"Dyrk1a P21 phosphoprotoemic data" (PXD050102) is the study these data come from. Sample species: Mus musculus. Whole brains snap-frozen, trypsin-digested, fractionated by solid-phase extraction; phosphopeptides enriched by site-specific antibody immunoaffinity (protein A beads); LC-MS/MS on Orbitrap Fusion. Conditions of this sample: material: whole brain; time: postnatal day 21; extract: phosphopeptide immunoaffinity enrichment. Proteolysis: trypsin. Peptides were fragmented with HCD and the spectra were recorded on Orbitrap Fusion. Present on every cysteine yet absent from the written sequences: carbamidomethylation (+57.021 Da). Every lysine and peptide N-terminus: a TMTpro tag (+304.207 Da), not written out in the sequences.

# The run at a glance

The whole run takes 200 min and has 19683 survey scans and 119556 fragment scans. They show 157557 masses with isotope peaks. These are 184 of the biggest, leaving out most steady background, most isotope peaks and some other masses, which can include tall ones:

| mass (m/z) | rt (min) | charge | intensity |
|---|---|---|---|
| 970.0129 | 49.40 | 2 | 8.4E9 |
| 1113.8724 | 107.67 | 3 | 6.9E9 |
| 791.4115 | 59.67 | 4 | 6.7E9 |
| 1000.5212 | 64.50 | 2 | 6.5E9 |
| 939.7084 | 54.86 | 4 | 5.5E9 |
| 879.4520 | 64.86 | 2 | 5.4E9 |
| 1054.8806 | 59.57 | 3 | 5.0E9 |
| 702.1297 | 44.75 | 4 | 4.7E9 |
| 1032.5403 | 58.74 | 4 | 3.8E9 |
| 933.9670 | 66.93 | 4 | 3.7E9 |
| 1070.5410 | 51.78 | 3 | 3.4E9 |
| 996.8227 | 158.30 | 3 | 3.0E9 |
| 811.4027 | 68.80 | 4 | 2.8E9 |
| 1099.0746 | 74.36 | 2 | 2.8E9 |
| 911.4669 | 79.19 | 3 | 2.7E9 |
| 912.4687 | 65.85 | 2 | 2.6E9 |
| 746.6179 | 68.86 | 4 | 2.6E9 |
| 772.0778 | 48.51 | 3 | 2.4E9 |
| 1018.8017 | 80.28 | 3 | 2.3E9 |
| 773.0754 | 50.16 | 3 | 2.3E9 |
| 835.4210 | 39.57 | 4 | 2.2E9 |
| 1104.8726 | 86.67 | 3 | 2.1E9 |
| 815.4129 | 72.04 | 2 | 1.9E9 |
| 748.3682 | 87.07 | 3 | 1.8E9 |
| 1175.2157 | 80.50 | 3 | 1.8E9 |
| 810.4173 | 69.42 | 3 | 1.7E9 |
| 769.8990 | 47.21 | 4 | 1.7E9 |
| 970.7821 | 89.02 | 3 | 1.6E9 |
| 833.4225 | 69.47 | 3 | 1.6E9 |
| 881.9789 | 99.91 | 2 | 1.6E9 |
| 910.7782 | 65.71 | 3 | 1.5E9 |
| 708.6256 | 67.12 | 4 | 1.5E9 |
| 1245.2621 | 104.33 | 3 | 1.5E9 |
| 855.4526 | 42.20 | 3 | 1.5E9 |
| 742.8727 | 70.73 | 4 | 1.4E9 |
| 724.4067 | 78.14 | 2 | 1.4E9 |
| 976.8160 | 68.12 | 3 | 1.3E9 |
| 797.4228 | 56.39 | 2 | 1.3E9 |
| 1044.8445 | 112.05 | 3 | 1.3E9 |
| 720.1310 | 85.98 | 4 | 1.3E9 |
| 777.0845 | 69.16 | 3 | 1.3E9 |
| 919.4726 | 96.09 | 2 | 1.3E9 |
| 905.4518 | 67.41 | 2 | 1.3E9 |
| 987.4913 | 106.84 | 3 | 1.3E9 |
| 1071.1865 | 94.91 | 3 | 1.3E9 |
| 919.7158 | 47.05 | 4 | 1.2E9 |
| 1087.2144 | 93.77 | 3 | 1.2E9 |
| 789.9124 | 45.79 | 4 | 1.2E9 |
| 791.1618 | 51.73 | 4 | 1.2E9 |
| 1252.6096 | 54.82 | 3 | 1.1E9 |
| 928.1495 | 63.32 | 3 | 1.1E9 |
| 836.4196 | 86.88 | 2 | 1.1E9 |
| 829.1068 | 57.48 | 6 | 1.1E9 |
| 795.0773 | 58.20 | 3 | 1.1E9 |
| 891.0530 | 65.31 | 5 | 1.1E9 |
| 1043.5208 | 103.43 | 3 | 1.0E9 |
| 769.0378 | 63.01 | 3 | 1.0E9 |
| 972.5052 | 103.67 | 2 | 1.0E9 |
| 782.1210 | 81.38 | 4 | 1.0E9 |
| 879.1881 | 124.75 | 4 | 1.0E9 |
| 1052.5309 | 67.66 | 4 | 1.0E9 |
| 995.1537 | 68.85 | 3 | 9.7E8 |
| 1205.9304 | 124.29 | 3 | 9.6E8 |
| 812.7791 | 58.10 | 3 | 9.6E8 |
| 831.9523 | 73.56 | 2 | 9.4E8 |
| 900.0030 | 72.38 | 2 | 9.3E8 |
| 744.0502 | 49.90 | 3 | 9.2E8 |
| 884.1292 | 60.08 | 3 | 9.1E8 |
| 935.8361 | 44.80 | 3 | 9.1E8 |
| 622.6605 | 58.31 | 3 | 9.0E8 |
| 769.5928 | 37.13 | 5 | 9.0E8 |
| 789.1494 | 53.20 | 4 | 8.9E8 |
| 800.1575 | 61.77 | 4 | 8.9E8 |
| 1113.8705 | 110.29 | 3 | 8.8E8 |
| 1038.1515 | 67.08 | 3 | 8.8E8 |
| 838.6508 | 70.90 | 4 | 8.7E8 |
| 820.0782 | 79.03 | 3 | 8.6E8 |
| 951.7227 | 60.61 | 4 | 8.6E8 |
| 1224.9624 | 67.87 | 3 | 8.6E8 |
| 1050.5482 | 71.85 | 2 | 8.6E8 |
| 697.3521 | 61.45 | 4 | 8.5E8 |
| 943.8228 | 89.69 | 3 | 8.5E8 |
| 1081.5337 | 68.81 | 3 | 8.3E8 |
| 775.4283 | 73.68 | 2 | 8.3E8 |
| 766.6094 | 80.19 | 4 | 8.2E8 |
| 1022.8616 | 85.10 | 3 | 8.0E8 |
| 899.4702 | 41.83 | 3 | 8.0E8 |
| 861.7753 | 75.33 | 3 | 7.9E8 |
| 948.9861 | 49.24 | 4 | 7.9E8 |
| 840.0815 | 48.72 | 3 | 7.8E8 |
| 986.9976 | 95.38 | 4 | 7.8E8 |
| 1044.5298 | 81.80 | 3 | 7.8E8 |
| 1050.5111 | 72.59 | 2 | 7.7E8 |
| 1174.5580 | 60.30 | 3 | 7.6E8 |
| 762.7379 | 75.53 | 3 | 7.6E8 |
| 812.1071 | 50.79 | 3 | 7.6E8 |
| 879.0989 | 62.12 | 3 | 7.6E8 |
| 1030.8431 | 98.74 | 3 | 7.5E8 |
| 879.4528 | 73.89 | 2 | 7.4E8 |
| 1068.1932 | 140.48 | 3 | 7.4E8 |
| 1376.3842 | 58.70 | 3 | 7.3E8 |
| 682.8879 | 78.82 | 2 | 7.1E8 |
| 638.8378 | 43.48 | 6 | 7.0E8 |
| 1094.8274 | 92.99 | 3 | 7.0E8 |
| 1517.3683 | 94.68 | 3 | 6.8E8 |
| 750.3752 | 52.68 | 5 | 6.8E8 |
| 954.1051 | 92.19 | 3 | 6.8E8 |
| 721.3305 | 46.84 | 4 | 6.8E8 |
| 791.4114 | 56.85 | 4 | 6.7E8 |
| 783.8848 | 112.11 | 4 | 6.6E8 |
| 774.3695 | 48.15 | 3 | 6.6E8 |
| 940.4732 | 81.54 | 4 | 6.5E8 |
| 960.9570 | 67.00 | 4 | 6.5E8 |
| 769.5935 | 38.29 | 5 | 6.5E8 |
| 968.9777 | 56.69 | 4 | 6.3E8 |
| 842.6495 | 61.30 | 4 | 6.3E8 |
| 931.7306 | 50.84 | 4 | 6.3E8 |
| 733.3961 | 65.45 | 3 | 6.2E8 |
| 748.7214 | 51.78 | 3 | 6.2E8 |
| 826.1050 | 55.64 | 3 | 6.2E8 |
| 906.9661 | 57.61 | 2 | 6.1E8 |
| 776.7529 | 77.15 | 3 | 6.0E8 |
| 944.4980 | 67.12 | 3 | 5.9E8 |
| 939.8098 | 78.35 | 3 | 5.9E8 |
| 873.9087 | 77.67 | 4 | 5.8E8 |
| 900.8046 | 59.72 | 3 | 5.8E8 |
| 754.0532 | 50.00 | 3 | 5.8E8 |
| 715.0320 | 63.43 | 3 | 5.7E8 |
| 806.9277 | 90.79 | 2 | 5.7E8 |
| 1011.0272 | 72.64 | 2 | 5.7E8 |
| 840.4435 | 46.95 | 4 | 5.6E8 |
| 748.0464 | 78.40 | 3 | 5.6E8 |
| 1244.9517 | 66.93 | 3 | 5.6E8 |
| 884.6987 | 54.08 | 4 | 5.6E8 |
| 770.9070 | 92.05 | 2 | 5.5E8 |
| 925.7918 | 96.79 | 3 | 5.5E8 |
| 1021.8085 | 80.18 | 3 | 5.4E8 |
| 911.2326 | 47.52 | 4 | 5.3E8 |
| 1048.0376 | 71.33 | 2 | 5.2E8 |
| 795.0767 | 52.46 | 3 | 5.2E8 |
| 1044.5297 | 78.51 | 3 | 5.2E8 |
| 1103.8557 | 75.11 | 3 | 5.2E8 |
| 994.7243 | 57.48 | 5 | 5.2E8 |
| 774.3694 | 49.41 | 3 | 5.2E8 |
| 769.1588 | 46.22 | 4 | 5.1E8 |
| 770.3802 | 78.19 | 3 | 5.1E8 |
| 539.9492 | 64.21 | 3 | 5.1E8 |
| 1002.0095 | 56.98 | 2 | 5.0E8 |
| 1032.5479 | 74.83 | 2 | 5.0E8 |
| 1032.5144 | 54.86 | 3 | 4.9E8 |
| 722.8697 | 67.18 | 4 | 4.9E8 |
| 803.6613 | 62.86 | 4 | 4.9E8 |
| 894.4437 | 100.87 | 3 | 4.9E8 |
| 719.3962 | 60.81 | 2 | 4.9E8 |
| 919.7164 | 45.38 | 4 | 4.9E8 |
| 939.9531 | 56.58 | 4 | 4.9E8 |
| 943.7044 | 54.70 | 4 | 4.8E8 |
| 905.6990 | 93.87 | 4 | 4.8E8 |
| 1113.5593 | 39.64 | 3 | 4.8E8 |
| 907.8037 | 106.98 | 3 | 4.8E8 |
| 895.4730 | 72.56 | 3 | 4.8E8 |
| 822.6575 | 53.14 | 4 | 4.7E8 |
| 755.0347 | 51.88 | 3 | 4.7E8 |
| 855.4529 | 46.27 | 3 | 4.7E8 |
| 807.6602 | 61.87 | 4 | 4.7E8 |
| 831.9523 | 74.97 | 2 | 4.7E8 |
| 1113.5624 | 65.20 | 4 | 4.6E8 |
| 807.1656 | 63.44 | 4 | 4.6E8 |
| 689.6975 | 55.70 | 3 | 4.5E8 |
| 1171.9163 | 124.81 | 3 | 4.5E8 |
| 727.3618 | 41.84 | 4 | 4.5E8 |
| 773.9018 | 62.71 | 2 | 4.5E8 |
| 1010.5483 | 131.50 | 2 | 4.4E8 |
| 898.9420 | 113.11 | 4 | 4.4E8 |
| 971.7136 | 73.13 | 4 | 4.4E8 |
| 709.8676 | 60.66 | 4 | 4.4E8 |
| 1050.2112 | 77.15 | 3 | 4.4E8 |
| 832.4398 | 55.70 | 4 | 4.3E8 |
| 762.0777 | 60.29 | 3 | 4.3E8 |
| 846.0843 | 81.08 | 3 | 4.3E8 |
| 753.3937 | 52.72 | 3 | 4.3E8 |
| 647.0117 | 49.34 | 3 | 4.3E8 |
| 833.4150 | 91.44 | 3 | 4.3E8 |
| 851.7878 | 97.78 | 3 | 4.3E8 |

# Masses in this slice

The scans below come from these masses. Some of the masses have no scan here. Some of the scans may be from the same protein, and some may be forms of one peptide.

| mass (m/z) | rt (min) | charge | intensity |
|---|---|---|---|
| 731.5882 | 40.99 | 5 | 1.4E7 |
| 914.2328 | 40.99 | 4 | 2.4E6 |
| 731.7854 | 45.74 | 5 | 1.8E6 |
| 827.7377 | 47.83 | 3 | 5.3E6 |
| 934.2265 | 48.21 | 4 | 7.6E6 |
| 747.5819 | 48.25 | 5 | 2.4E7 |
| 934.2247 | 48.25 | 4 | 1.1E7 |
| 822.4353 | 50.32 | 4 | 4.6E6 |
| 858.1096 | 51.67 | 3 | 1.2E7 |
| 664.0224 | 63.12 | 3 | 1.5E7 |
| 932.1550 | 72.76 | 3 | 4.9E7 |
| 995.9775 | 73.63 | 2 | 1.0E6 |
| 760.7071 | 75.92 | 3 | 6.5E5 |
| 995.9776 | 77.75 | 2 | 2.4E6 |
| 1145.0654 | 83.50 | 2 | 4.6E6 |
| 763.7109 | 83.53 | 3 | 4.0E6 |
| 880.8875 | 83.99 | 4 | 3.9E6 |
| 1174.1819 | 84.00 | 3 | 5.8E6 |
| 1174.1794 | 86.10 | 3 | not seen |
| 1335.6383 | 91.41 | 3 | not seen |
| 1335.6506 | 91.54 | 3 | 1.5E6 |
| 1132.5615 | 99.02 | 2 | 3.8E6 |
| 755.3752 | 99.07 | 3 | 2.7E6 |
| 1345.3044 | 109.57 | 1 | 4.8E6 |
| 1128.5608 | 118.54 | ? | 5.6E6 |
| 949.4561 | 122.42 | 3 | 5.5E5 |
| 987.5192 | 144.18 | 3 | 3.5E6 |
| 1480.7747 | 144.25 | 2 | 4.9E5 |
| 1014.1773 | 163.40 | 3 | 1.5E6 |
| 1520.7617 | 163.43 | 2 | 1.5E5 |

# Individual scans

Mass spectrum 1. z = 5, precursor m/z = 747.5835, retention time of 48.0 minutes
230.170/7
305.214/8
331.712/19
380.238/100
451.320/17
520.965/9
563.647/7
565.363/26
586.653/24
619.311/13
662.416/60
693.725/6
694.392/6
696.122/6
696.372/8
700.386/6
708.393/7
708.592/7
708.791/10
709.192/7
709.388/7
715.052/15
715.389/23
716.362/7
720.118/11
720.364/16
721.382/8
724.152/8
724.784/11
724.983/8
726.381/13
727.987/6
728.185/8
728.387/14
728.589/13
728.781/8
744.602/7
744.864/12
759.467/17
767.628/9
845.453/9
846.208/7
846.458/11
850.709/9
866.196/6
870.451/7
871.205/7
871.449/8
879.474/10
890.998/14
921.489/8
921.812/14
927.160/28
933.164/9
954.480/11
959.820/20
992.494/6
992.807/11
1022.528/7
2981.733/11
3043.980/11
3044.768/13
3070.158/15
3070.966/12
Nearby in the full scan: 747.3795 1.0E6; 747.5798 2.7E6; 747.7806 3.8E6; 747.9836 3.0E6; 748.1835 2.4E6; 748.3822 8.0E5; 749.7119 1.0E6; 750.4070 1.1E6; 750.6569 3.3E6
Shortlist:
  RPNKQEES[Phospho]ES[Phospho]PVDRPLTENPPNK	highly likely
Matched peaks:
| m/z | ion |
|---|---|
| 305.214 | whole tag |
| 331.712 | y3^2 |
| 380.238 | y4^2 |
| 451.320 | y1 |
| 565.363 | y2 |
| 662.416 | y3 |
| 727.987 | precursor-H3PO4^5 |
| 728.185 | precursor-H3PO4^5 13C |
| 728.387 | precursor-H3PO4^5 13C2 |
| 728.589 | precursor-H3PO4^5 13C3 |
| 759.467 | y4 |
| 890.998 | y13^2 |

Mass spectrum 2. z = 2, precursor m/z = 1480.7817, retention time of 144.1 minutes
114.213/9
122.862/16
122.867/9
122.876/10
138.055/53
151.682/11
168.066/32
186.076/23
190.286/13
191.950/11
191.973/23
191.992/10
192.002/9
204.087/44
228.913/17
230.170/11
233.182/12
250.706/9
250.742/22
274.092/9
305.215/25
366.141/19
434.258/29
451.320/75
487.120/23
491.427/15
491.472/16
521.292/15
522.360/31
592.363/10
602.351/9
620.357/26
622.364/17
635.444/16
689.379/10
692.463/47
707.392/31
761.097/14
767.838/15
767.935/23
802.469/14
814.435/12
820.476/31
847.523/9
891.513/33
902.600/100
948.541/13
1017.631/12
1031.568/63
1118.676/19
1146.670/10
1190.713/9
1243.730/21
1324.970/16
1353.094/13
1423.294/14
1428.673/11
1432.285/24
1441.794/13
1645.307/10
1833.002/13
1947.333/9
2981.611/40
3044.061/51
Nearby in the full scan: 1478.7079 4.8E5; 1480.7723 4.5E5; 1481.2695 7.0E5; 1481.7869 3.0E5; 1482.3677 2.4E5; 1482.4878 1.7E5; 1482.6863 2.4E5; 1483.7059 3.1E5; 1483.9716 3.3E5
Shortlist:
  ESVSLAGT[Phospho]PSDETLATDPLGLAK	highly likely
  ESVSLAGTPS[Phospho]DETLATDPLGLAK	less likely
Localization is not certain.
Matched peaks for the first candidate:
| m/z | ion |
|---|---|
| 305.215 | whole tag |
| 434.258 | b1 |
| 451.320 | y1 |
| 521.292 | b2 |
| 522.360 | y2 |
| 592.363 | a3 |
| 602.351 | b3-H2O |
| 620.357 | b3 |
| 635.444 | y3 |
| 689.379 | b4-H2O |
| 692.463 | y4 |
| 707.392 | b4 |
| 802.469 | b5-H2O |
| 820.476 | b5 |
| 891.513 | b6 |
| 902.600 | y6 |
| 948.541 | b7 |
| 1017.631 | y7 |
| 1031.568 | b8-H3PO4 |
| 1118.676 | y8 |
| 1428.673 | b11 |

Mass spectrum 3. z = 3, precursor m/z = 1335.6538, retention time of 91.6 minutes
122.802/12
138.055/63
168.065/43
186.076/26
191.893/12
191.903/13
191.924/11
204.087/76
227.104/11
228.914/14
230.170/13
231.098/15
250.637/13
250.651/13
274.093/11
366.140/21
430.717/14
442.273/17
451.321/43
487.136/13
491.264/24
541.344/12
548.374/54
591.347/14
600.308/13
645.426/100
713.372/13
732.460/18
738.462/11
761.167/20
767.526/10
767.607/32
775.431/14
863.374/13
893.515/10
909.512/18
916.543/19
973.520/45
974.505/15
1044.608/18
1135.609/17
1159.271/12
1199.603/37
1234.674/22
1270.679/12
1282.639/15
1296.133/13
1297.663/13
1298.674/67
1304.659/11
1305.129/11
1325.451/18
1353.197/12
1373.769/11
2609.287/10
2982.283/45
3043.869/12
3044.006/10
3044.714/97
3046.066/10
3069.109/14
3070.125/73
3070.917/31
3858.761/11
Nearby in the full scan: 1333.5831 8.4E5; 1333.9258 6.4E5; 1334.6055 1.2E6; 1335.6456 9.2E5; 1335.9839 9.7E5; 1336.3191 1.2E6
Shortlist:
  HVDM[Oxidation]GLPEVPPPCGPSTS[Phospho]PSSTSLEAGPSSPPK with an M+1 precursor	less likely
  HVDM[Oxidation]GLPEVPPPCGPSTSPS[Phospho]STSLEAGPSSPPK with an M+1 precursor	less likely
  HVDM[Oxidation]GLPEVPPPCGPSTSPSS[Phospho]TSLEAGPSSPPK with an M+1 precursor	less likely
  HVDM[Oxidation]GLPEVPPPCGPS[Phospho]TSPSSTSLEAGPSSPPK with an M+1 precursor	less likely
Localization is not certain.
Matched peaks for the first candidate:
| m/z | ion |
|---|---|
| 430.717 | b5^2 |
| 442.273 | b1 |
| 451.321 | y1 |
| 541.344 | b2 |
| 548.374 | y2 |
| 600.308 | b8^2 |
| 645.426 | y3 |
| 732.460 | y4 |
| 909.512 | b6-CH4SO |
| 916.543 | y6 |
| 973.520 | b6 |
| 1044.608 | y8 |
| 1135.609 | b8-CH4SO |
| 1199.603 | b8 |
| 1234.674 | b9-CH4SO |
| 1270.679 | a9 |
| 1298.674 | b9 |
| 1304.659 | y24-H3PO4^2 |
| 1373.769 | y11 |

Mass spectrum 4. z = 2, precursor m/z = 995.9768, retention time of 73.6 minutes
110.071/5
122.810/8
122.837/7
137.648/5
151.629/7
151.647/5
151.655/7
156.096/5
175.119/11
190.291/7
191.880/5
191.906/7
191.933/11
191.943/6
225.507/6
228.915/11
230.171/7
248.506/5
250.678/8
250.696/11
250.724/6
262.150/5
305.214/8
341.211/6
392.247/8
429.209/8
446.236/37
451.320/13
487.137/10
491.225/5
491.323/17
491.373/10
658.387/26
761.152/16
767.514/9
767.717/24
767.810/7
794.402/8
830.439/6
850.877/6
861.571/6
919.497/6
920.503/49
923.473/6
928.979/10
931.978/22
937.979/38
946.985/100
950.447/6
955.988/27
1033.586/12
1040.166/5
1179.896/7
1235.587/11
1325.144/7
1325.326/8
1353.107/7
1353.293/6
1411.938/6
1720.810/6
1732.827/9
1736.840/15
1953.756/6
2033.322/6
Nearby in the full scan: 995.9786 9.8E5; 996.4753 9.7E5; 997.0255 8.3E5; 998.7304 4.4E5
Shortlist:
  SGGNSSS[Phospho]SLGDIVPSSR	about even
  SGGNSSSS[Phospho]LGDIVPSSR	less likely
  SGGNS[Phospho]SSSLGDIVPSSR	less likely
  SGGNSS[Phospho]SSLGDIVPSSR	less likely
Localization is not certain.
Matched peaks for the first candidate:
| m/z | ion |
|---|---|
| 175.119 | y1 |
| 262.150 | y2 |
| 305.214 | whole tag |
| 392.247 | b1 |
| 429.209 | y4-NH3 |
| 446.236 | y4 |
| 658.387 | y6 |
| 794.402 | b6 |
| 830.439 | y8 |
| 946.985 | precursor-H3PO4^2 |
| 950.447 | b8-H3PO4 |
| 1235.587 | b11-H3PO4 |

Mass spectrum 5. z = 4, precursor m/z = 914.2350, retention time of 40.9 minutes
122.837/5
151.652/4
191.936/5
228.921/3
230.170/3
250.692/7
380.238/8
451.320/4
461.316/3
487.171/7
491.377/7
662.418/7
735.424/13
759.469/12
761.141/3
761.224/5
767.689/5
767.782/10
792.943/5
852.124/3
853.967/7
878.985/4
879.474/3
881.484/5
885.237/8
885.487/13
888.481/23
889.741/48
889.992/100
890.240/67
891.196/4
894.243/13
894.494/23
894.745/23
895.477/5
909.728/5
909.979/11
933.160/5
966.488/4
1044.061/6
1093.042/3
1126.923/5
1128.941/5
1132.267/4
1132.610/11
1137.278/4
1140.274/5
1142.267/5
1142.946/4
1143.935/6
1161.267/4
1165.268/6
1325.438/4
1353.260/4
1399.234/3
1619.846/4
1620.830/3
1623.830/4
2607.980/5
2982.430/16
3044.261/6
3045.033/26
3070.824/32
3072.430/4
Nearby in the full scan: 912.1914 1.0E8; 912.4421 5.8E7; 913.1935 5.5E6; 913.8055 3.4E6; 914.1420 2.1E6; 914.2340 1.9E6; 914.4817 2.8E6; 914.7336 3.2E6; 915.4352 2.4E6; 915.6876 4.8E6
Against scan 1, this peptide measures about 79.97 Da lighter. Recurring here: scan 1's y1, y3, y4 and y4^2.
Shortlist:
  RPNKQEESES[Phospho]PVDRPLTENPPNK	highly likely
Matched peaks:
| m/z | ion |
|---|---|
| 380.238 | y4^2 |
| 451.320 | y1 |
| 461.316 | b1 |
| 662.418 | y3 |
| 735.424 | y10^2 |
| 759.469 | y4 |
| 792.943 | y11^2 |
| 853.967 | b9^2 |
| 888.481 | b10-H3PO4^2 |
| 889.741 | precursor-H3PO4^4 |
| 889.992 | precursor-H3PO4^4 13C |
| 890.240 | precursor-H3PO4^4 13C2 |
| 909.728 | precursor-H2O^4 |
| 909.979 | precursor-NH3^4 |
| 1044.061 | b13-H3PO4^2 |
| 1093.042 | b13^2 |
| 1399.234 | b19-H3PO4^2 |

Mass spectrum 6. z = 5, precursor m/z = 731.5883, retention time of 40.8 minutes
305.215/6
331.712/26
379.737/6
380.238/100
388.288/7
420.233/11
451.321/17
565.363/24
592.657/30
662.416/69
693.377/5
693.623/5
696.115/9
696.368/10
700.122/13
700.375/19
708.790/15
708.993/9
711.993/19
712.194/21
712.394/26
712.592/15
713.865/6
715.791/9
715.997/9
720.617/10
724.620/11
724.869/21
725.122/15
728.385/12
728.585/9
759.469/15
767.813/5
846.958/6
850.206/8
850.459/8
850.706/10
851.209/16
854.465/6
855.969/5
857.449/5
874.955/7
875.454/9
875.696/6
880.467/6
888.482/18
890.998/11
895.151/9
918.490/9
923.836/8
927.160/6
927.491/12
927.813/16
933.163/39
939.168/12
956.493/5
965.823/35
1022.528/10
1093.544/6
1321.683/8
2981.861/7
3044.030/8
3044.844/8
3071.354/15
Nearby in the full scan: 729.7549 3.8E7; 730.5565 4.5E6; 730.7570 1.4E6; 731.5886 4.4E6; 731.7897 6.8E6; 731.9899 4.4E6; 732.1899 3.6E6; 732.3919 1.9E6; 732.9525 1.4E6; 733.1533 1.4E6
The same neutral mass as scan 5, in a different charge state and at about the same time. Recurring here: that scan's y1, y3, y4 and y4^2.
Shortlist:
  RPNKQEESES[Phospho]PVDRPLTENPPNK	more likely than not
  RPNKQEES[Phospho]ESPVDRPLTENPPNK	less likely
Localization is not certain.
Matched peaks for the first candidate:
| m/z | ion |
|---|---|
| 305.215 | whole tag |
| 331.712 | y3^2 |
| 380.238 | y4^2 |
| 451.321 | y1 |
| 565.363 | y2 |
| 662.416 | y3 |
| 711.993 | precursor-H3PO4^5 |
| 712.194 | precursor-H3PO4^5 13C |
| 712.394 | precursor-H3PO4^5 13C2 |
| 712.592 | precursor-H3PO4^5 13C3 |
| 759.469 | y4 |
| 888.482 | b10-H3PO4^2 |
| 890.998 | y13^2 |
| 927.813 | b18^3 |
| 965.823 | b19^3 |

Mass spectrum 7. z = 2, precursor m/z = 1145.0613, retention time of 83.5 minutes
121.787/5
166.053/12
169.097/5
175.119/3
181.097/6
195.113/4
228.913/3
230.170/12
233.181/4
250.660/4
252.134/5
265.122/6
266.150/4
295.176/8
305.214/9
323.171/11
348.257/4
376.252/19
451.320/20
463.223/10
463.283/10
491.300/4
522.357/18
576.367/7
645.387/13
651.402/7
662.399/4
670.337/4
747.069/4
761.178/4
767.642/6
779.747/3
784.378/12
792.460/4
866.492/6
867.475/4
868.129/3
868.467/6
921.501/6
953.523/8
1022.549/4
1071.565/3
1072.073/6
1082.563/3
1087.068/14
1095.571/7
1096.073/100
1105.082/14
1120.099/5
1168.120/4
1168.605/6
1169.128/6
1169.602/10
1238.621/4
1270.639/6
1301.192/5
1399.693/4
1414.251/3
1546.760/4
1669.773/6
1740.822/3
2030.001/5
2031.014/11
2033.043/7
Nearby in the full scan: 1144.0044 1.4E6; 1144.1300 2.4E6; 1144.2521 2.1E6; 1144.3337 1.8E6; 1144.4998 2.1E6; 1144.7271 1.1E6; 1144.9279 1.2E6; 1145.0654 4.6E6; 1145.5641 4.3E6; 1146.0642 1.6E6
Shortlist:
  ASLS[Phospho]FETSESSQEAK	almost certain
Matched peaks:
| m/z | ion |
|---|---|
| 305.214 | whole tag |
| 348.257 | a1 |
| 376.252 | b1 |
| 451.320 | y1 |
| 463.283 | b2 |
| 522.357 | y2 |
| 576.367 | b3 |
| 645.387 | b4-H3PO4 |
| 651.402 | y3 |
| 792.460 | b5-H3PO4 |
| 866.492 | y5 |
| 921.501 | b6-H3PO4 |
| 953.523 | y6 |
| 1022.549 | b7-H3PO4 |
| 1082.563 | y7 |
| 1096.073 | precursor-H3PO4^2 |
| 1169.602 | y8 |
| 1238.621 | b9-H3PO4 |
| 1270.639 | y9 |
| 1399.693 | y10 |
| 1546.760 | y11 |
| 1669.773 | b13-H3PO4 |
| 1740.822 | b14-H3PO4 |

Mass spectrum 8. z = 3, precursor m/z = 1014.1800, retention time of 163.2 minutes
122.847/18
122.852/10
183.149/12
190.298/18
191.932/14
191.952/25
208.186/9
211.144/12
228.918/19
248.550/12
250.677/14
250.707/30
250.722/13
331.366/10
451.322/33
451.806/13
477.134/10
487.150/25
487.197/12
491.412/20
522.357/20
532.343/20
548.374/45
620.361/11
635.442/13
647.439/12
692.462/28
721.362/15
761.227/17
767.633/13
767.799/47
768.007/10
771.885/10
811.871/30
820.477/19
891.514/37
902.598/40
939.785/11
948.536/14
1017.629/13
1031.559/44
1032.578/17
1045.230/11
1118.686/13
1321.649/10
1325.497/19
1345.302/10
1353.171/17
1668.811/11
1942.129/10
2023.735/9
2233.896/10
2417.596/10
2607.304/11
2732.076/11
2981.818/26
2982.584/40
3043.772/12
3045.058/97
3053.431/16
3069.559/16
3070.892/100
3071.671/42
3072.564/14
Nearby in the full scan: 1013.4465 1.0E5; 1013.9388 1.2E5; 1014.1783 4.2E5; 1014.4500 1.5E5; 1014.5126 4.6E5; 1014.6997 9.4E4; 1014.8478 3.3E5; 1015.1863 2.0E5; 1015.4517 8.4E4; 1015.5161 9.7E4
Compared with scan 2, this peptide measures about 79.97 Da heavier. Shared peaks include scan 2's b7, y1, y2, y3, y4, y6, y7 and y8.
Shortlist:
  ESVSLAGT[Phospho]PS[Phospho]DETLATDPLGLAK	about even
  ESVSLAGT[Phospho]PSDET[Phospho]LATDPLGLAK	about even
Localization is not certain.
Matched peaks for the first candidate:
| m/z | ion |
|---|---|
| 451.322 | y1 |
| 451.806 | y6^2 |
| 522.357 | y2 |
| 620.361 | b3 |
| 635.442 | y3 |
| 692.462 | y4 |
| 820.477 | b5 |
| 891.514 | b6 |
| 902.598 | y6 |
| 948.536 | b7 |
| 1017.629 | y7 |
| 1031.559 | b8-H3PO4 |
| 1118.686 | y8 |

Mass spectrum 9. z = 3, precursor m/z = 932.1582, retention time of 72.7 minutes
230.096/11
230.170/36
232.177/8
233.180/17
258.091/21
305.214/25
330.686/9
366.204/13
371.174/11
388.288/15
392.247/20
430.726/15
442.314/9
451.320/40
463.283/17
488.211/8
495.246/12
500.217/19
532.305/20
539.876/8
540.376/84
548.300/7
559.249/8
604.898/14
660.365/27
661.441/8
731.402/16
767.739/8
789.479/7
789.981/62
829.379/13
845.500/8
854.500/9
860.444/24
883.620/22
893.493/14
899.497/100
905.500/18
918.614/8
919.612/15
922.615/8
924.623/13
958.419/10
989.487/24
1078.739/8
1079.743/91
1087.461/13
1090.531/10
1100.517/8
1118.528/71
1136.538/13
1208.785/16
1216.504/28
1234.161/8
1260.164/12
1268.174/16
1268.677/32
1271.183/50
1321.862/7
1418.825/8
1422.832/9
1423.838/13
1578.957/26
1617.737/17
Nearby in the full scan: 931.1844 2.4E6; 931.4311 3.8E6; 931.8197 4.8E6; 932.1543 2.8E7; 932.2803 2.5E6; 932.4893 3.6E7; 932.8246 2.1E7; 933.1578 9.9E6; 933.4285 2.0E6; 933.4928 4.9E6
Shortlist:
  SAS[Phospho]QAEEEPCLEPVKK	almost certain
Matched peaks:
| m/z | ion |
|---|---|
| 230.096 | internal PC-CO |
| 258.091 | internal PC |
| 305.214 | whole tag |
| 371.174 | internal PCL |
| 392.247 | b1 |
| 442.314 | y2^2 |
| 451.320 | y1 |
| 463.283 | b2 |
| 500.217 | internal EPCL |
| 532.305 | b3-H3PO4 |
| 540.376 | y4^2 |
| 604.898 | y5^2 |
| 660.365 | b4-H3PO4 |
| 661.441 | y6^2 |
| 731.402 | b5-H3PO4 |
| 789.981 | y8^2 |
| 829.379 | b5 |
| 845.500 | y9-H2O^2 |
| 854.500 | y9^2 |
| 860.444 | b6-H3PO4 |
| 883.620 | y2 |
| 899.497 | precursor-H3PO4^3 |
| 958.419 | b6 |
| 989.487 | b7-H3PO4 |
| 1079.743 | y4 |
| 1087.461 | b7 |
| 1118.528 | b8-H3PO4 |
| 1208.785 | y5 |
| 1216.504 | b8 |
| 1321.862 | y6 |
| 1578.957 | y8 |
| 1617.737 | b12-H3PO4 |

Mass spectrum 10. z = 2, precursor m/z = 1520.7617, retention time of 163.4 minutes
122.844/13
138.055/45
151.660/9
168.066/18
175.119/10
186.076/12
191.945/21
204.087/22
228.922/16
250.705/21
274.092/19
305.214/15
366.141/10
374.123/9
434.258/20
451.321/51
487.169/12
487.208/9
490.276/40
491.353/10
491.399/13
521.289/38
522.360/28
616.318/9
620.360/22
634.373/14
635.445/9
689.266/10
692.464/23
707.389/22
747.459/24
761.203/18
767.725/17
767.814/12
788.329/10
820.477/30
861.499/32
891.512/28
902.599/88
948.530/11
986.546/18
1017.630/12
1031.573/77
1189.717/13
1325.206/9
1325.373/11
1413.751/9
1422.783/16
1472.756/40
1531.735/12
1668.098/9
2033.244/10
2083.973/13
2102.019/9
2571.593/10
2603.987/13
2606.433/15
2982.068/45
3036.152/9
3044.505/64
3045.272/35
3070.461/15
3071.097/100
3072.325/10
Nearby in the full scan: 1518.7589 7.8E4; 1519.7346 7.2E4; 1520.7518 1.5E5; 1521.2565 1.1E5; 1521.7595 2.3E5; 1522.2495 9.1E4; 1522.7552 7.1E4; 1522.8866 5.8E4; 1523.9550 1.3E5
Shortlist:
  ESVSLAGT[Phospho]PS[Phospho]DETLATDPLGLAK	about even
  ESVSLAGT[Phospho]PSDET[Phospho]LATDPLGLAK	about even
Localization is not certain.
Matched peaks for the first candidate:
| m/z | ion |
|---|---|
| 305.214 | whole tag |
| 434.258 | b1 |
| 451.321 | y1 |
| 521.289 | b2 |
| 522.360 | y2 |
| 620.360 | b3 |
| 635.445 | y3 |
| 692.464 | y4 |
| 707.389 | b4 |
| 820.477 | b5 |
| 891.512 | b6 |
| 902.599 | y6 |
| 948.530 | b7 |
| 1017.630 | y7 |
| 1031.573 | b8-H3PO4 |
| 1189.717 | y9 |

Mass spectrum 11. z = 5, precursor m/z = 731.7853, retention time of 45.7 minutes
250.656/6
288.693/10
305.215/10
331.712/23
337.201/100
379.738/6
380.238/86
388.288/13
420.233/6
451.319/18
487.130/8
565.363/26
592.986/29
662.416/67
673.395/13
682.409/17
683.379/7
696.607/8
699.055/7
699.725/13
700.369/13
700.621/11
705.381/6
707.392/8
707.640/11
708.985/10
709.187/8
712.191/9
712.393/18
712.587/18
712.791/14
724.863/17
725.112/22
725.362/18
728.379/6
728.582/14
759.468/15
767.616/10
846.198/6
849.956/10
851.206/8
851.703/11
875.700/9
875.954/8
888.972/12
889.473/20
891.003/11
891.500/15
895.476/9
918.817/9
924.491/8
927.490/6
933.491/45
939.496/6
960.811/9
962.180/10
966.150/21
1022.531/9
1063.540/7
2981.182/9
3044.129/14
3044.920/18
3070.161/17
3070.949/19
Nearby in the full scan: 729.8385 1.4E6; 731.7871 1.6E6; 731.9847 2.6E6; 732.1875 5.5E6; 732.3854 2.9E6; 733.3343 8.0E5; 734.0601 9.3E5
Compared with scan 5, this peptide measures about 0.98 Da heavier. Shared peaks include scan 5's y1, y3, y4 and y4^2.
Shortlist:
  RPN[Deamidated]KQEES[Phospho]ESPVDRPLTENPPNK	highly likely
Matched peaks:
| m/z | ion |
|---|---|
| 305.215 | whole tag |
| 331.712 | y3^2 |
| 337.201 | b3^2 |
| 380.238 | y4^2 |
| 451.319 | y1 |
| 565.363 | y2 |
| 662.416 | y3 |
| 673.395 | b3 |
| 712.191 | precursor-H3PO4^5 |
| 712.393 | precursor-H3PO4^5 13C |
| 712.587 | precursor-H3PO4^5 13C2 |
| 712.791 | precursor-H3PO4^5 13C3 |
| 728.379 | precursor-NH3^5 |
| 728.582 | precursor-NH3^5 13C |
| 759.468 | y4 |
| 888.972 | b10-H3PO4^2 |
| 889.473 | b10-H3PO4^2 13C |
| 891.003 | y13^2 |
| 891.500 | y13^2 13C |
| 966.150 | b19^3 |

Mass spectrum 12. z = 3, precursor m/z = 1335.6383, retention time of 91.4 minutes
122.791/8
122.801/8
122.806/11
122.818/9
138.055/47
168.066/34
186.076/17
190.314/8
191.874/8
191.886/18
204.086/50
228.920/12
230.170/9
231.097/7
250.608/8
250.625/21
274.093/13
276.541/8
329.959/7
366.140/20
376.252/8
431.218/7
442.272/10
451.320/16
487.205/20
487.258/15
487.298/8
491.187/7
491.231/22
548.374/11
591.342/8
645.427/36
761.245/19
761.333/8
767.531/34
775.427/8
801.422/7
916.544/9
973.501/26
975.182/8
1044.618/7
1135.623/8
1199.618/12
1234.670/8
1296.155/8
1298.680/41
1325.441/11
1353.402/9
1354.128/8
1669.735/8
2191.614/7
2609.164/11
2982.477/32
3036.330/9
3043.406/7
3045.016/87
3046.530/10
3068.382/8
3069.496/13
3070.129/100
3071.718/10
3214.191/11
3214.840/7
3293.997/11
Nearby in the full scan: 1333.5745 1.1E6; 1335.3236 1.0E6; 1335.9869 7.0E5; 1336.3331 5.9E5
Shortlist:
  HVDM[Oxidation]GLPEVPPPCGPSTS[Phospho]PSSTSLEAGPSSPPK with an M+1 precursor	less likely
  HVDM[Oxidation]GLPEVPPPCGPSTSPSSTS[Phospho]LEAGPSSPPK with an M+1 precursor	less likely
  HVDM[Oxidation]GLPEVPPPCGPSTSPSS[Phospho]TSLEAGPSSPPK with an M+1 precursor	less likely
  HVDM[Oxidation]GLPEVPPPCGPSTSPS[Phospho]STSLEAGPSSPPK with an M+1 precursor	less likely
Localization is not certain.
Matched peaks for the first candidate:
| m/z | ion |
|---|---|
| 442.272 | b1 |
| 451.320 | y1 |
| 487.258 | b6^2 |
| 548.374 | y2 |
| 645.427 | y3 |
| 916.544 | y6 |
| 973.501 | b6 |
| 1044.618 | y8 |
| 1199.618 | b8 |
| 1234.670 | b9-CH4SO |
| 1298.680 | b9 |
| 2609.164 | y23 |
| 3046.530 | y28-H3PO4 |

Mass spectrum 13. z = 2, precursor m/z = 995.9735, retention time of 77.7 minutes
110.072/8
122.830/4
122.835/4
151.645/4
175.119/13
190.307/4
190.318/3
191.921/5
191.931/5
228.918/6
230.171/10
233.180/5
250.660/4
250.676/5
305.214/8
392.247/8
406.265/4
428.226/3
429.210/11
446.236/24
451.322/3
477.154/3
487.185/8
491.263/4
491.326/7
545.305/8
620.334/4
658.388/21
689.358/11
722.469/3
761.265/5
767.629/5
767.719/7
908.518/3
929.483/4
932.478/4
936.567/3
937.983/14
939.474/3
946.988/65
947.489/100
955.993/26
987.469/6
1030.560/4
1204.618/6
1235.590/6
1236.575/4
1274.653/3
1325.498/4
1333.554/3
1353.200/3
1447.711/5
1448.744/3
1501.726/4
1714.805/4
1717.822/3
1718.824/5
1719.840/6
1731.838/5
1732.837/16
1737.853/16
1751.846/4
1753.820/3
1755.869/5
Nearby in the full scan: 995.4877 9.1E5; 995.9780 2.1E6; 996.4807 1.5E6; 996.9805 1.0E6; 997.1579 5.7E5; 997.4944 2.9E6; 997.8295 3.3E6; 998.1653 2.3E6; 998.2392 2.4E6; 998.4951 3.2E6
Shortlist:
  SGGNS[Phospho]SSSLGDIVPSSR	highly likely
Matched peaks:
| m/z | ion |
|---|---|
| 175.119 | y1 |
| 305.214 | whole tag |
| 392.247 | b1 |
| 428.226 | y4-H2O |
| 429.210 | y4-NH3 |
| 446.236 | y4 |
| 545.305 | y5 |
| 620.334 | b4 |
| 658.388 | y6 |
| 689.358 | b5-H3PO4 |
| 946.988 | precursor-H3PO4^2 |
| 947.489 | precursor-H3PO4^2 13C |
| 987.469 | precursor-NH3^2 |
| 1030.560 | y10 |
| 1204.618 | y12 |
| 1235.590 | b11-H3PO4 |
| 1333.554 | b11 |
| 1501.726 | y16-H3PO4 |

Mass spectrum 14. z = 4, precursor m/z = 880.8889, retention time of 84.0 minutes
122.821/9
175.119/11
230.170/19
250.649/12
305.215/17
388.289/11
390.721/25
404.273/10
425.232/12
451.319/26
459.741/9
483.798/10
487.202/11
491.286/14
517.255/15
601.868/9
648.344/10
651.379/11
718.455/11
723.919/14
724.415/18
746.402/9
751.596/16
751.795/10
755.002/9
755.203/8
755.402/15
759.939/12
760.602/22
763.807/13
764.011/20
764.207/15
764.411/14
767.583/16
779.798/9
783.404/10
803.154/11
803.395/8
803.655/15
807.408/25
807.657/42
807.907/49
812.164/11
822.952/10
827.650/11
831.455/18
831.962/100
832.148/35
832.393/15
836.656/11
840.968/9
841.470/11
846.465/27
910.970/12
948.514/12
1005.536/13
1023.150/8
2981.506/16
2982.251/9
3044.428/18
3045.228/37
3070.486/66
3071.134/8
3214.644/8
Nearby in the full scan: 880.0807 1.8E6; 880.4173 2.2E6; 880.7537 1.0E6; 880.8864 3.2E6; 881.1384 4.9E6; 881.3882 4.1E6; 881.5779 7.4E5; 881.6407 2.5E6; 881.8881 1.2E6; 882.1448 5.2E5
Shortlist:
  RFGDS[Phospho]S[Phospho]DS[Phospho]DNGFSSAGSTPARPTVEK	highly likely
Matched peaks:
| m/z | ion |
|---|---|
| 305.215 | whole tag |
| 390.721 | b4^2 |
| 425.232 | b5-H3PO4^2 |
| 451.319 | y1 |
| 723.919 | y11^2 |
| 724.415 | y11^2 13C |
| 846.465 | y14^2 |
| 948.514 | y16^2 |
| 1005.536 | y17^2 |

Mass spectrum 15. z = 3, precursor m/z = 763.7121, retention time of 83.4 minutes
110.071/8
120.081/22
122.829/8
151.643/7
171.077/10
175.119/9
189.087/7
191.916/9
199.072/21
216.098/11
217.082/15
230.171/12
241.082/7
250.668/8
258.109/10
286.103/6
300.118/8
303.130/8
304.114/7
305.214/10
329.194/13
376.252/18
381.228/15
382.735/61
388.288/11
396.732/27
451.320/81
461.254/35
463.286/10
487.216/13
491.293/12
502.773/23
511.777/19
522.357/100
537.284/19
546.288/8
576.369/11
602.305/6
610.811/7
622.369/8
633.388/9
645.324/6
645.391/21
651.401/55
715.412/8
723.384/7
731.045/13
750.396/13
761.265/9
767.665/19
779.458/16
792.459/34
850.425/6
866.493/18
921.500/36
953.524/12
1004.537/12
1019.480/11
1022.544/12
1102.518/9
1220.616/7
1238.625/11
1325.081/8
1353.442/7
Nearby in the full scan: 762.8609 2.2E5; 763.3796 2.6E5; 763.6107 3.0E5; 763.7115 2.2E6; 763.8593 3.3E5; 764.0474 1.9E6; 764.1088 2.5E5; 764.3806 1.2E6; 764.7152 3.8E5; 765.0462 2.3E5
Same neutral mass as scan 7, in a different charge state and at about the same time. Recurring here: scan 7's b1, b2, b3, y1, y2, y3, y5 and y6.
Shortlist:
  ASLS[Phospho]FETSESSQEAK	almost certain
Matched peaks:
| m/z | ion |
|---|---|
| 120.081 | imm F |
| 171.077 | internal TS-H2O |
| 189.087 | internal TS |
| 199.072 | internal SE-H2O |
| 216.098 | internal SQ |
| 217.082 | internal SE |
| 258.109 | internal QE |
| 286.103 | internal SES-H2O |
| 303.130 | internal SSQ |
| 304.114 | internal SES |
| 305.214 | whole tag |
| 376.252 | b1 |
| 381.228 | y4-H2O^2 |
| 451.320 | y1 |
| 463.286 | b2 |
| 522.357 | y2 |
| 576.369 | b3 |
| 633.388 | y3-H2O |
| 645.391 | b4-H3PO4 |
| 651.401 | y3 |
| 731.045 | precursor-H3PO4^3 |
| 779.458 | y4 |
| 792.459 | b5-H3PO4 |
| 866.493 | y5 |
| 921.500 | b6-H3PO4 |
| 953.524 | y6 |
| 1019.480 | b6 |
| 1022.544 | b7-H3PO4 |
| 1102.518 | b7-H2O |
| 1238.625 | b9-H3PO4 |

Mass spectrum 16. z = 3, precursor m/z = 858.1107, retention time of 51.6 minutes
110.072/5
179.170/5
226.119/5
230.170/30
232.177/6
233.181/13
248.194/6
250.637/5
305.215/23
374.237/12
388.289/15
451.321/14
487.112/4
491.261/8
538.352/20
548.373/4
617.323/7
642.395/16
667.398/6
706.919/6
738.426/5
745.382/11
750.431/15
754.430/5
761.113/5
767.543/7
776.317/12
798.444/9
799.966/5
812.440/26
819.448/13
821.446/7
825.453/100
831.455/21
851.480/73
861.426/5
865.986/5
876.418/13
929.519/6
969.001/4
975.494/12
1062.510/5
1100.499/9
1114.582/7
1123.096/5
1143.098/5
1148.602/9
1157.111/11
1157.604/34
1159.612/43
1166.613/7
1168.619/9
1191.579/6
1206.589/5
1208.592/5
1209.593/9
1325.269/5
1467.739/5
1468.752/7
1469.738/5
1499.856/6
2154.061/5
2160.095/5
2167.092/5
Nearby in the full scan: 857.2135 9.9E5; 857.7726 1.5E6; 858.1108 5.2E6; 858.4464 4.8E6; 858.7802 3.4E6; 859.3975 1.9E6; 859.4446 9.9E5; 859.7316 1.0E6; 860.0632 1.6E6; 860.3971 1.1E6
Shortlist:
  S[Phospho]NEQMVSEKPSESK	almost certain
Matched peaks:
| m/z | ion |
|---|---|
| 305.215 | whole tag |
| 451.321 | y1 |
| 538.352 | y2 |
| 617.323 | b3-H3PO4 |
| 642.395 | y6^2 |
| 667.398 | y3 |
| 706.919 | y7^2 |
| 745.382 | b4-H3PO4 |
| 750.431 | y8^2 |
| 754.430 | y4 |
| 799.966 | y9^2 |
| 812.440 | b9-H3PO4^2 |
| 825.453 | precursor-H3PO4^3 |
| 851.480 | y5 |
| 861.426 | b9^2 |
| 876.418 | b5-H3PO4 |
| 929.519 | y11^2 |
| 969.001 | b12-H3PO4^2 |
| 975.494 | b6-H3PO4 |
| 1499.856 | y8 |

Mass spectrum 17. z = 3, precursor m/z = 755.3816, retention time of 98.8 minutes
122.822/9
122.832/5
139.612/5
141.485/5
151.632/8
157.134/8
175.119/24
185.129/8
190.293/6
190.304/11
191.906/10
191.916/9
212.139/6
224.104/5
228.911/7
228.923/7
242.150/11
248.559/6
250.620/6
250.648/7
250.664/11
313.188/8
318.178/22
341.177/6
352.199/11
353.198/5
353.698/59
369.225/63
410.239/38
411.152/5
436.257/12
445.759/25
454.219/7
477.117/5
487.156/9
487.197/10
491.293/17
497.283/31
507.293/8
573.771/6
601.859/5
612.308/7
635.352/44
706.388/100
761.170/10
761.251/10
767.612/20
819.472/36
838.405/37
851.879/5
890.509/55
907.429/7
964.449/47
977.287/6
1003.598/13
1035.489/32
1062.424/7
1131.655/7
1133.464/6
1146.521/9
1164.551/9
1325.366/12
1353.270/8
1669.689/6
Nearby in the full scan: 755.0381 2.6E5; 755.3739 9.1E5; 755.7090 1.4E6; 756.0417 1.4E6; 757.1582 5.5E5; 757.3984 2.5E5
Shortlist:
  MAQALALQAGS[Phospho]PEDGAPPR	highly likely
Matched peaks:
| m/z | ion |
|---|---|
| 157.134 | internal AL-CO |
| 175.119 | y1 |
| 185.129 | internal AL |
| 242.150 | internal LQ |
| 313.188 | internal QAL |
| 352.199 | y3-NH3 |
| 369.225 | y3 |
| 436.257 | b1 |
| 454.219 | y9-H3PO4^2 |
| 497.283 | y5 |
| 507.293 | b2 |
| 612.308 | y6 |
| 635.352 | b3 |
| 706.388 | b4 |
| 819.472 | b5 |
| 838.405 | y8 |
| 890.509 | b6 |
| 907.429 | y9-H3PO4 |
| 964.449 | y10-H3PO4 |
| 1003.598 | b7 |
| 1035.489 | y11-H3PO4 |
| 1062.424 | y10 |
| 1131.655 | b8 |
| 1133.464 | y11 |

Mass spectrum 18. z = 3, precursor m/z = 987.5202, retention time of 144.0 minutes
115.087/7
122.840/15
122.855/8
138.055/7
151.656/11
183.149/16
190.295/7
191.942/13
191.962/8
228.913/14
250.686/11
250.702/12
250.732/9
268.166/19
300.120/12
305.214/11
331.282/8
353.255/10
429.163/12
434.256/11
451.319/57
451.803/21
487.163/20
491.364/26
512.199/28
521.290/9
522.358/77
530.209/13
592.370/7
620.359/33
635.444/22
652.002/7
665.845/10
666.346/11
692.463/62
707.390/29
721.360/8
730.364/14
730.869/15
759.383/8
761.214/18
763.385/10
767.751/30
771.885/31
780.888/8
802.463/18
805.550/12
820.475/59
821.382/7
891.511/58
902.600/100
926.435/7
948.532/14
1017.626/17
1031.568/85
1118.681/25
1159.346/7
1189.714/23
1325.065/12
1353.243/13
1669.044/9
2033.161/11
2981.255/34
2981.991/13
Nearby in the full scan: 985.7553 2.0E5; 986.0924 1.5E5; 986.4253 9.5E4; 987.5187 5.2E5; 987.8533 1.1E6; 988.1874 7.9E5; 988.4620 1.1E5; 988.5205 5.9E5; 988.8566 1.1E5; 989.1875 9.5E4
Same neutral mass as scan 2, at another charge and at about the same time. The peaks in common include scan 2's b7, y1, y2, y3, y4, y6, y7 and y8.
Shortlist:
  ESVSLAGT[Phospho]PSDETLATDPLGLAK	highly likely
  ESVSLAGTPS[Phospho]DETLATDPLGLAK	less likely
Localization is not certain.
Matched peaks for the first candidate:
| m/z | ion |
|---|---|
| 268.166 | internal PLG |
| 300.120 | internal PSD |
| 305.214 | whole tag |
| 429.163 | internal PSDE |
| 434.256 | b1 |
| 451.319 | y1 |
| 451.803 | y6^2 |
| 521.290 | b2 |
| 522.358 | y2 |
| 530.209 | internal PSDET |
| 620.359 | b3 |
| 635.444 | y3 |
| 692.463 | y4 |
| 707.390 | b4 |
| 802.463 | b5-H2O |
| 805.550 | y5 |
| 820.475 | b5 |
| 891.511 | b6 |
| 902.600 | y6 |
| 948.532 | b7 |
| 1017.626 | y7 |
| 1031.568 | b8-H3PO4 |
| 1118.681 | y8 |
| 1189.714 | y9 |

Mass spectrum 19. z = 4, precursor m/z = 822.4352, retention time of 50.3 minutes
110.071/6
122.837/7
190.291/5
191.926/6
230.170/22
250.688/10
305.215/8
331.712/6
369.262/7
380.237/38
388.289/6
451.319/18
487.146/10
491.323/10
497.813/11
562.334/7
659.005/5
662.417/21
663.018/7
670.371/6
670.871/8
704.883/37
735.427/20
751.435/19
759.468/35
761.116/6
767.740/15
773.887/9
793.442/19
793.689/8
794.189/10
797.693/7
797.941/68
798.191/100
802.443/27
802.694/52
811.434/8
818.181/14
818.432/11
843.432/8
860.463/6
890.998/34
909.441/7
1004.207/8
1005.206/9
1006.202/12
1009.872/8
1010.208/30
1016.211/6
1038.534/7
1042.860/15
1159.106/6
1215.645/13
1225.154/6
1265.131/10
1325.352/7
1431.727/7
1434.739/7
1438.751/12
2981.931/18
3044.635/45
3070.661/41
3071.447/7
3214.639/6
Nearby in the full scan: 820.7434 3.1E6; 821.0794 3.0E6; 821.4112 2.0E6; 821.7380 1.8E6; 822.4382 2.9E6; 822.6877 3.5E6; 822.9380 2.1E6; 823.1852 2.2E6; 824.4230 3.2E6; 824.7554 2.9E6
Relative to scan 5, this peptide measures about 367.20 Da lighter. Shared peaks include scan 5's y1, y3, y4, y4^2 and y10^2. Moved by the same mass, divided by the ion's charge: that scan's b9^2 to 670.371 (b6^2 here), b13^2 to 909.441 (b10^2 here).
Shortlist:
  KQEESES[Phospho]PVDRPLTENPPNK	highly likely
Matched peaks:
| m/z | ion |
|---|---|
| 305.215 | whole tag |
| 331.712 | y3^2 |
| 369.262 | b1^2 |
| 380.237 | y4^2 |
| 451.319 | y1 |
| 497.813 | b3^2 |
| 562.334 | b4^2 |
| 662.417 | y3 |
| 670.371 | b6^2 |
| 670.871 | b6^2 13C |
| 704.883 | b7-H3PO4^2 |
| 735.427 | y10^2 |
| 759.468 | y4 |
| 797.941 | precursor-H3PO4^4 |
| 798.191 | precursor-H3PO4^4 13C |
| 818.181 | precursor-NH3^4 |
| 818.432 | precursor-NH3^4 13C |
| 860.463 | b10-H3PO4^2 |
| 890.998 | y13^2 |
| 909.441 | b10^2 |
| 1215.645 | b16-H3PO4^2 |

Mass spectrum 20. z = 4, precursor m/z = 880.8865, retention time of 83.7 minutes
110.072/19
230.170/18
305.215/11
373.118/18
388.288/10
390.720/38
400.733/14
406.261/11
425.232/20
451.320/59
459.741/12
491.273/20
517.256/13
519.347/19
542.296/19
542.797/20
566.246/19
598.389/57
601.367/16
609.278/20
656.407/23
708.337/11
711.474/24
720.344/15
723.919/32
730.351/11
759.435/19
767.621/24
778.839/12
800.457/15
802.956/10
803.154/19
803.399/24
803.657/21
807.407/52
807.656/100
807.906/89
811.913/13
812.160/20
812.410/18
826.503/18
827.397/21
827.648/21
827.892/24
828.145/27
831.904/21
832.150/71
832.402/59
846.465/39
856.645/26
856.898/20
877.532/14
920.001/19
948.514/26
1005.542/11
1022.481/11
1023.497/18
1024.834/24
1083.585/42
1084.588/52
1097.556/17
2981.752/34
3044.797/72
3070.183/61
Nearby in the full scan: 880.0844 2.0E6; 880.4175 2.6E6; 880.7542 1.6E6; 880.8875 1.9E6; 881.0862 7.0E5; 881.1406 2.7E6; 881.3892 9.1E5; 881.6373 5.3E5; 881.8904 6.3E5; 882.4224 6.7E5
Same precursor as scan 14 and at about the same time. Recurring here: that scan's b4^2, y1, y11^2, y14^2, y16^2 and y17^2.
Shortlist:
  RFGDS[Phospho]S[Phospho]DS[Phospho]DNGFSSAGSTPARPTVEK	almost certain
Matched peaks:
| m/z | ion |
|---|---|
| 305.215 | whole tag |
| 390.720 | b4^2 |
| 425.232 | b5-H3PO4^2 |
| 451.320 | y1 |
| 566.246 | b7-H3PO4^2 |
| 601.367 | y8^2 |
| 723.919 | y11^2 |
| 759.435 | y12^2 |
| 802.956 | y13^2 |
| 846.465 | y14^2 |
| 877.532 | y5 |
| 920.001 | y15^2 |
| 948.514 | y16^2 |
| 1005.542 | y17^2 |
| 1097.556 | y19-H3PO4^2 |

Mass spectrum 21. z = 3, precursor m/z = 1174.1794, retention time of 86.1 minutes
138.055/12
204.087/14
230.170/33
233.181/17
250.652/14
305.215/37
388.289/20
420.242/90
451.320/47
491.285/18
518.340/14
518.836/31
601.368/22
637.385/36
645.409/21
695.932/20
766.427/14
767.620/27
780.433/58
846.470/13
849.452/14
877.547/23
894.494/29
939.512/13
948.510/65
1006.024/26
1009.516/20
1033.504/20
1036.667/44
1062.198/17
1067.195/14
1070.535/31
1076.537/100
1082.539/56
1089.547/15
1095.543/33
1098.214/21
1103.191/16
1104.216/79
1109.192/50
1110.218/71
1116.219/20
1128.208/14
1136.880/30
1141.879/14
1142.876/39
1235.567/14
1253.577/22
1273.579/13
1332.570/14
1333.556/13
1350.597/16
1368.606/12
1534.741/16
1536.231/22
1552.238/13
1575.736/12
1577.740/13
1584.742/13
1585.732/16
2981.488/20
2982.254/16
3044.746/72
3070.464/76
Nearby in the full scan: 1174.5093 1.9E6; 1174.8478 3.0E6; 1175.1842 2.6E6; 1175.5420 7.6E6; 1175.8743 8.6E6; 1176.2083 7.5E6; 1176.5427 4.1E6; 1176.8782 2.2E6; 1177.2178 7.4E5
Shortlist: none found

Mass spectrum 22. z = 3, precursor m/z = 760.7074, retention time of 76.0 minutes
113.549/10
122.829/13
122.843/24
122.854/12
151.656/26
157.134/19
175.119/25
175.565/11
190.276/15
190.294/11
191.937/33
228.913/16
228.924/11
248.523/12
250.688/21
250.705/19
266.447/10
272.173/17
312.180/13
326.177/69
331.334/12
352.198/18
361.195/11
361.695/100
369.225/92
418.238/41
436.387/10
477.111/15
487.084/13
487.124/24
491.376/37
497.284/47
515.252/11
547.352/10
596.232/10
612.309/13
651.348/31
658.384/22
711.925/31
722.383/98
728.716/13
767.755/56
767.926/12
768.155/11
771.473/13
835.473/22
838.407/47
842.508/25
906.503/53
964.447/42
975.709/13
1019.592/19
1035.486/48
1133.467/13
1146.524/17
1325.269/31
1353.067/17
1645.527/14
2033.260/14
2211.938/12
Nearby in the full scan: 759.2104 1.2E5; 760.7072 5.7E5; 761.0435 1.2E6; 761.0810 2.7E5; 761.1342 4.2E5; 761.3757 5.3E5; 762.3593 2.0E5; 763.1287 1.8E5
Relative to scan 17, this peptide measures about 15.98 Da heavier. Shared peaks include scan 17's y1, y3, y5, y6, y8 and y11. Moved by the same mass: that scan's b4 to 722.383, b6 to 906.503, b7 to 1019.592.
Shortlist:
  M[Oxidation]AQALALQAGS[Phospho]PEDGAPPR	almost certain
Matched peaks:
| m/z | ion |
|---|---|
| 175.119 | y1 |
| 272.173 | y2 |
| 352.198 | y3-NH3 |
| 369.225 | y3 |
| 497.284 | y5 |
| 612.309 | y6 |
| 651.348 | b3 |
| 658.384 | b4-CH4SO |
| 722.383 | b4 |
| 771.473 | b5-CH4SO |
| 835.473 | b5 |
| 838.407 | y8 |
| 842.508 | b6-CH4SO |
| 906.503 | b6 |
| 964.447 | y10-H3PO4 |
| 1019.592 | b7 |
| 1035.486 | y11-H3PO4 |
| 1133.467 | y11 |

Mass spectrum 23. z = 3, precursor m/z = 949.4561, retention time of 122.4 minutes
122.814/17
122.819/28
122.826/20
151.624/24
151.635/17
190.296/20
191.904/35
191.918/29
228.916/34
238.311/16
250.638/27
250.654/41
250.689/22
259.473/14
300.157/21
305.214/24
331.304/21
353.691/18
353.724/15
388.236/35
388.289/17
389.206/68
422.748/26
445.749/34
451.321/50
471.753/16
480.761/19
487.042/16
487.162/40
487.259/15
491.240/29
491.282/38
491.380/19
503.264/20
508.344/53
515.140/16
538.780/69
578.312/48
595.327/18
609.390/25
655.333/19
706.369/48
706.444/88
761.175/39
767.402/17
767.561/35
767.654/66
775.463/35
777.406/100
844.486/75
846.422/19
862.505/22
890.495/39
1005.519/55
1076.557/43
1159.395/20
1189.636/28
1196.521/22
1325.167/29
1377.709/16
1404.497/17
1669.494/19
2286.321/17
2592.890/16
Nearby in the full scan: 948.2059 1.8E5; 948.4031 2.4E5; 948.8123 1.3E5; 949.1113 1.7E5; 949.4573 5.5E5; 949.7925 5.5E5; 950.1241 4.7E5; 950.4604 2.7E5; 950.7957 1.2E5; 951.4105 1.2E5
Shortlist:
  GTDQAIDALSSDFTCSS[Phospho]PTGK	almost certain
Matched peaks:
| m/z | ion |
|---|---|
| 300.157 | internal AID |
| 305.214 | whole tag |
| 353.724 | y4^2 |
| 388.236 | y5-H3PO4^2 |
| 451.321 | y1 |
| 508.344 | y2 |
| 578.312 | b3 |
| 609.390 | y3 |
| 706.369 | b4 |
| 706.444 | y4 |
| 775.463 | y5-H3PO4 |
| 777.406 | b5 |
| 862.505 | y6-H3PO4 |
| 890.495 | b6 |
| 1005.519 | b7 |
| 1076.557 | b8 |
| 1189.636 | b9 |

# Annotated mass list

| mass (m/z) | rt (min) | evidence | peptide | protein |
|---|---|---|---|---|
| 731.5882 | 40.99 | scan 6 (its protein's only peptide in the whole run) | RPNKQEESES[Phospho]PVDRPLTENPPNK (site uncertain) | Srpk1 (rests on one peptide) |
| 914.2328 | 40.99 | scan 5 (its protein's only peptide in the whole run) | RPNKQEESES[Phospho]PVDRPLTENPPNK | Srpk1 (rests on one peptide) |
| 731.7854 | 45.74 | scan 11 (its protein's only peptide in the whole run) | RPN[Deamidated]KQEES[Phospho]ESPVDRPLTENPPNK | Srpk1 (rests on one peptide) |
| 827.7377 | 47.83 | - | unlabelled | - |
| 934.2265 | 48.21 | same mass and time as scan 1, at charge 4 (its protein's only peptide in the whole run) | RPNKQEES[Phospho]ES[Phospho]PVDRPLTENPPNK | Srpk1 (rests on one peptide) |
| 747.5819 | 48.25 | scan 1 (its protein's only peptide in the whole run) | RPNKQEES[Phospho]ES[Phospho]PVDRPLTENPPNK | Srpk1 (rests on one peptide) |
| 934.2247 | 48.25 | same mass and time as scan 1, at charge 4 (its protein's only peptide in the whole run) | RPNKQEES[Phospho]ES[Phospho]PVDRPLTENPPNK | Srpk1 (rests on one peptide) |
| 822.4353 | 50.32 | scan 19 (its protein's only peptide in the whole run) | KQEESES[Phospho]PVDRPLTENPPNK | Srpk1 (rests on one peptide) |
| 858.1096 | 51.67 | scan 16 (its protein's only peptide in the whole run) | S[Phospho]NEQMVSEKPSESK | Cast (rests on one peptide) |
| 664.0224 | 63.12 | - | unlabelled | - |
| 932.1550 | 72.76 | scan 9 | SAS[Phospho]QAEEEPCLEPVKK | Cacnb2 |
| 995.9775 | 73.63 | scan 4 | SGGNSSS[Phospho]SLGDIVPSSR (site uncertain) | Cacnb2 |
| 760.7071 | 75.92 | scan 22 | M[Oxidation]AQALALQAGS[Phospho]PEDGAPPR | Ppfia3 |
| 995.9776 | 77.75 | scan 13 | SGGNS[Phospho]SSSLGDIVPSSR | Cacnb2 |
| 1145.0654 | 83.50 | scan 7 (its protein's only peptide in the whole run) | ASLS[Phospho]FETSESSQEAK | Ip6k1 (rests on one peptide) |
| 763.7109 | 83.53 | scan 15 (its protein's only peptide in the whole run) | ASLS[Phospho]FETSESSQEAK | Ip6k1 (rests on one peptide) |
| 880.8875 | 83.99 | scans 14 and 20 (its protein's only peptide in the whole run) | RFGDS[Phospho]S[Phospho]DS[Phospho]DNGFSSAGSTPARPTVEK | Dcp2 (rests on one peptide) |
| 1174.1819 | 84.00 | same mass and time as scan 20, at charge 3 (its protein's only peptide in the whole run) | RFGDS[Phospho]S[Phospho]DS[Phospho]DNGFSSAGSTPARPTVEK | Dcp2 (rests on one peptide) |
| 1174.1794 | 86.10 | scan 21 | unlabelled | - |
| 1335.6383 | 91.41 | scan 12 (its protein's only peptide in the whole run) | HVDM[Oxidation]GLPEVPPPCGPSTS[Phospho]PSSTSLEAGPSSPPK with an M+1 precursor (only a guess) | Ip6k1, if the peptide is right (rests on one peptide) |
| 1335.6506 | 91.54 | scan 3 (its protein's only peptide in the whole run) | HVDM[Oxidation]GLPEVPPPCGPSTS[Phospho]PSSTSLEAGPSSPPK with an M+1 precursor (only a guess) | Ip6k1, if the peptide is right (rests on one peptide) |
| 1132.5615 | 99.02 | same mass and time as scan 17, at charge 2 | MAQALALQAGS[Phospho]PEDGAPPR | Ppfia3 |
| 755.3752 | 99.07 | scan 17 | MAQALALQAGS[Phospho]PEDGAPPR | Ppfia3 |
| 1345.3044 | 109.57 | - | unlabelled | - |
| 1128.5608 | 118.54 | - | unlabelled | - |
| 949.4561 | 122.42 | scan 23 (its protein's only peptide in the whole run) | GTDQAIDALSSDFTCSS[Phospho]PTGK | Cast (rests on one peptide) |
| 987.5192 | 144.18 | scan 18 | ESVSLAGT[Phospho]PSDETLATDPLGLAK (site uncertain) | Ppfia3 |
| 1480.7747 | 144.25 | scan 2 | ESVSLAGT[Phospho]PSDETLATDPLGLAK (site uncertain) | Ppfia3 |
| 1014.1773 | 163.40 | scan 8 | ESVSLAGT[Phospho]PS[Phospho]DETLATDPLGLAK (site uncertain) | Ppfia3 |
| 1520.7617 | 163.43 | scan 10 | ESVSLAGT[Phospho]PS[Phospho]DETLATDPLGLAK (site uncertain) | Ppfia3 |

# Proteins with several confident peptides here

- Scans 1, 5, 6, 11 and 19: 2 peptides of SRSF protein kinase 1 (Srpk1, O70551). These scans cover residues 302-324 of its 648 residues.
- Scans 2, 8, 10, 17, 18 and 22: 2 peptides of Liprin-alpha-3 (Ppfia3, P60469). These scans cover residues 727-745 and 785-807 of its 1194 residues.
- Scans 4, 9 and 13: 2 peptides of Voltage-dependent L-type calcium channel subunit beta-2 (Cacnb2, Q8CC27). These scans cover residues 196-212 and 508-523 of its 655 residues.
- Scans 16 and 23: 2 peptides of Calpastatin (Cast, P51125). These scans cover residues 165-178 and 308-328 of its 788 residues.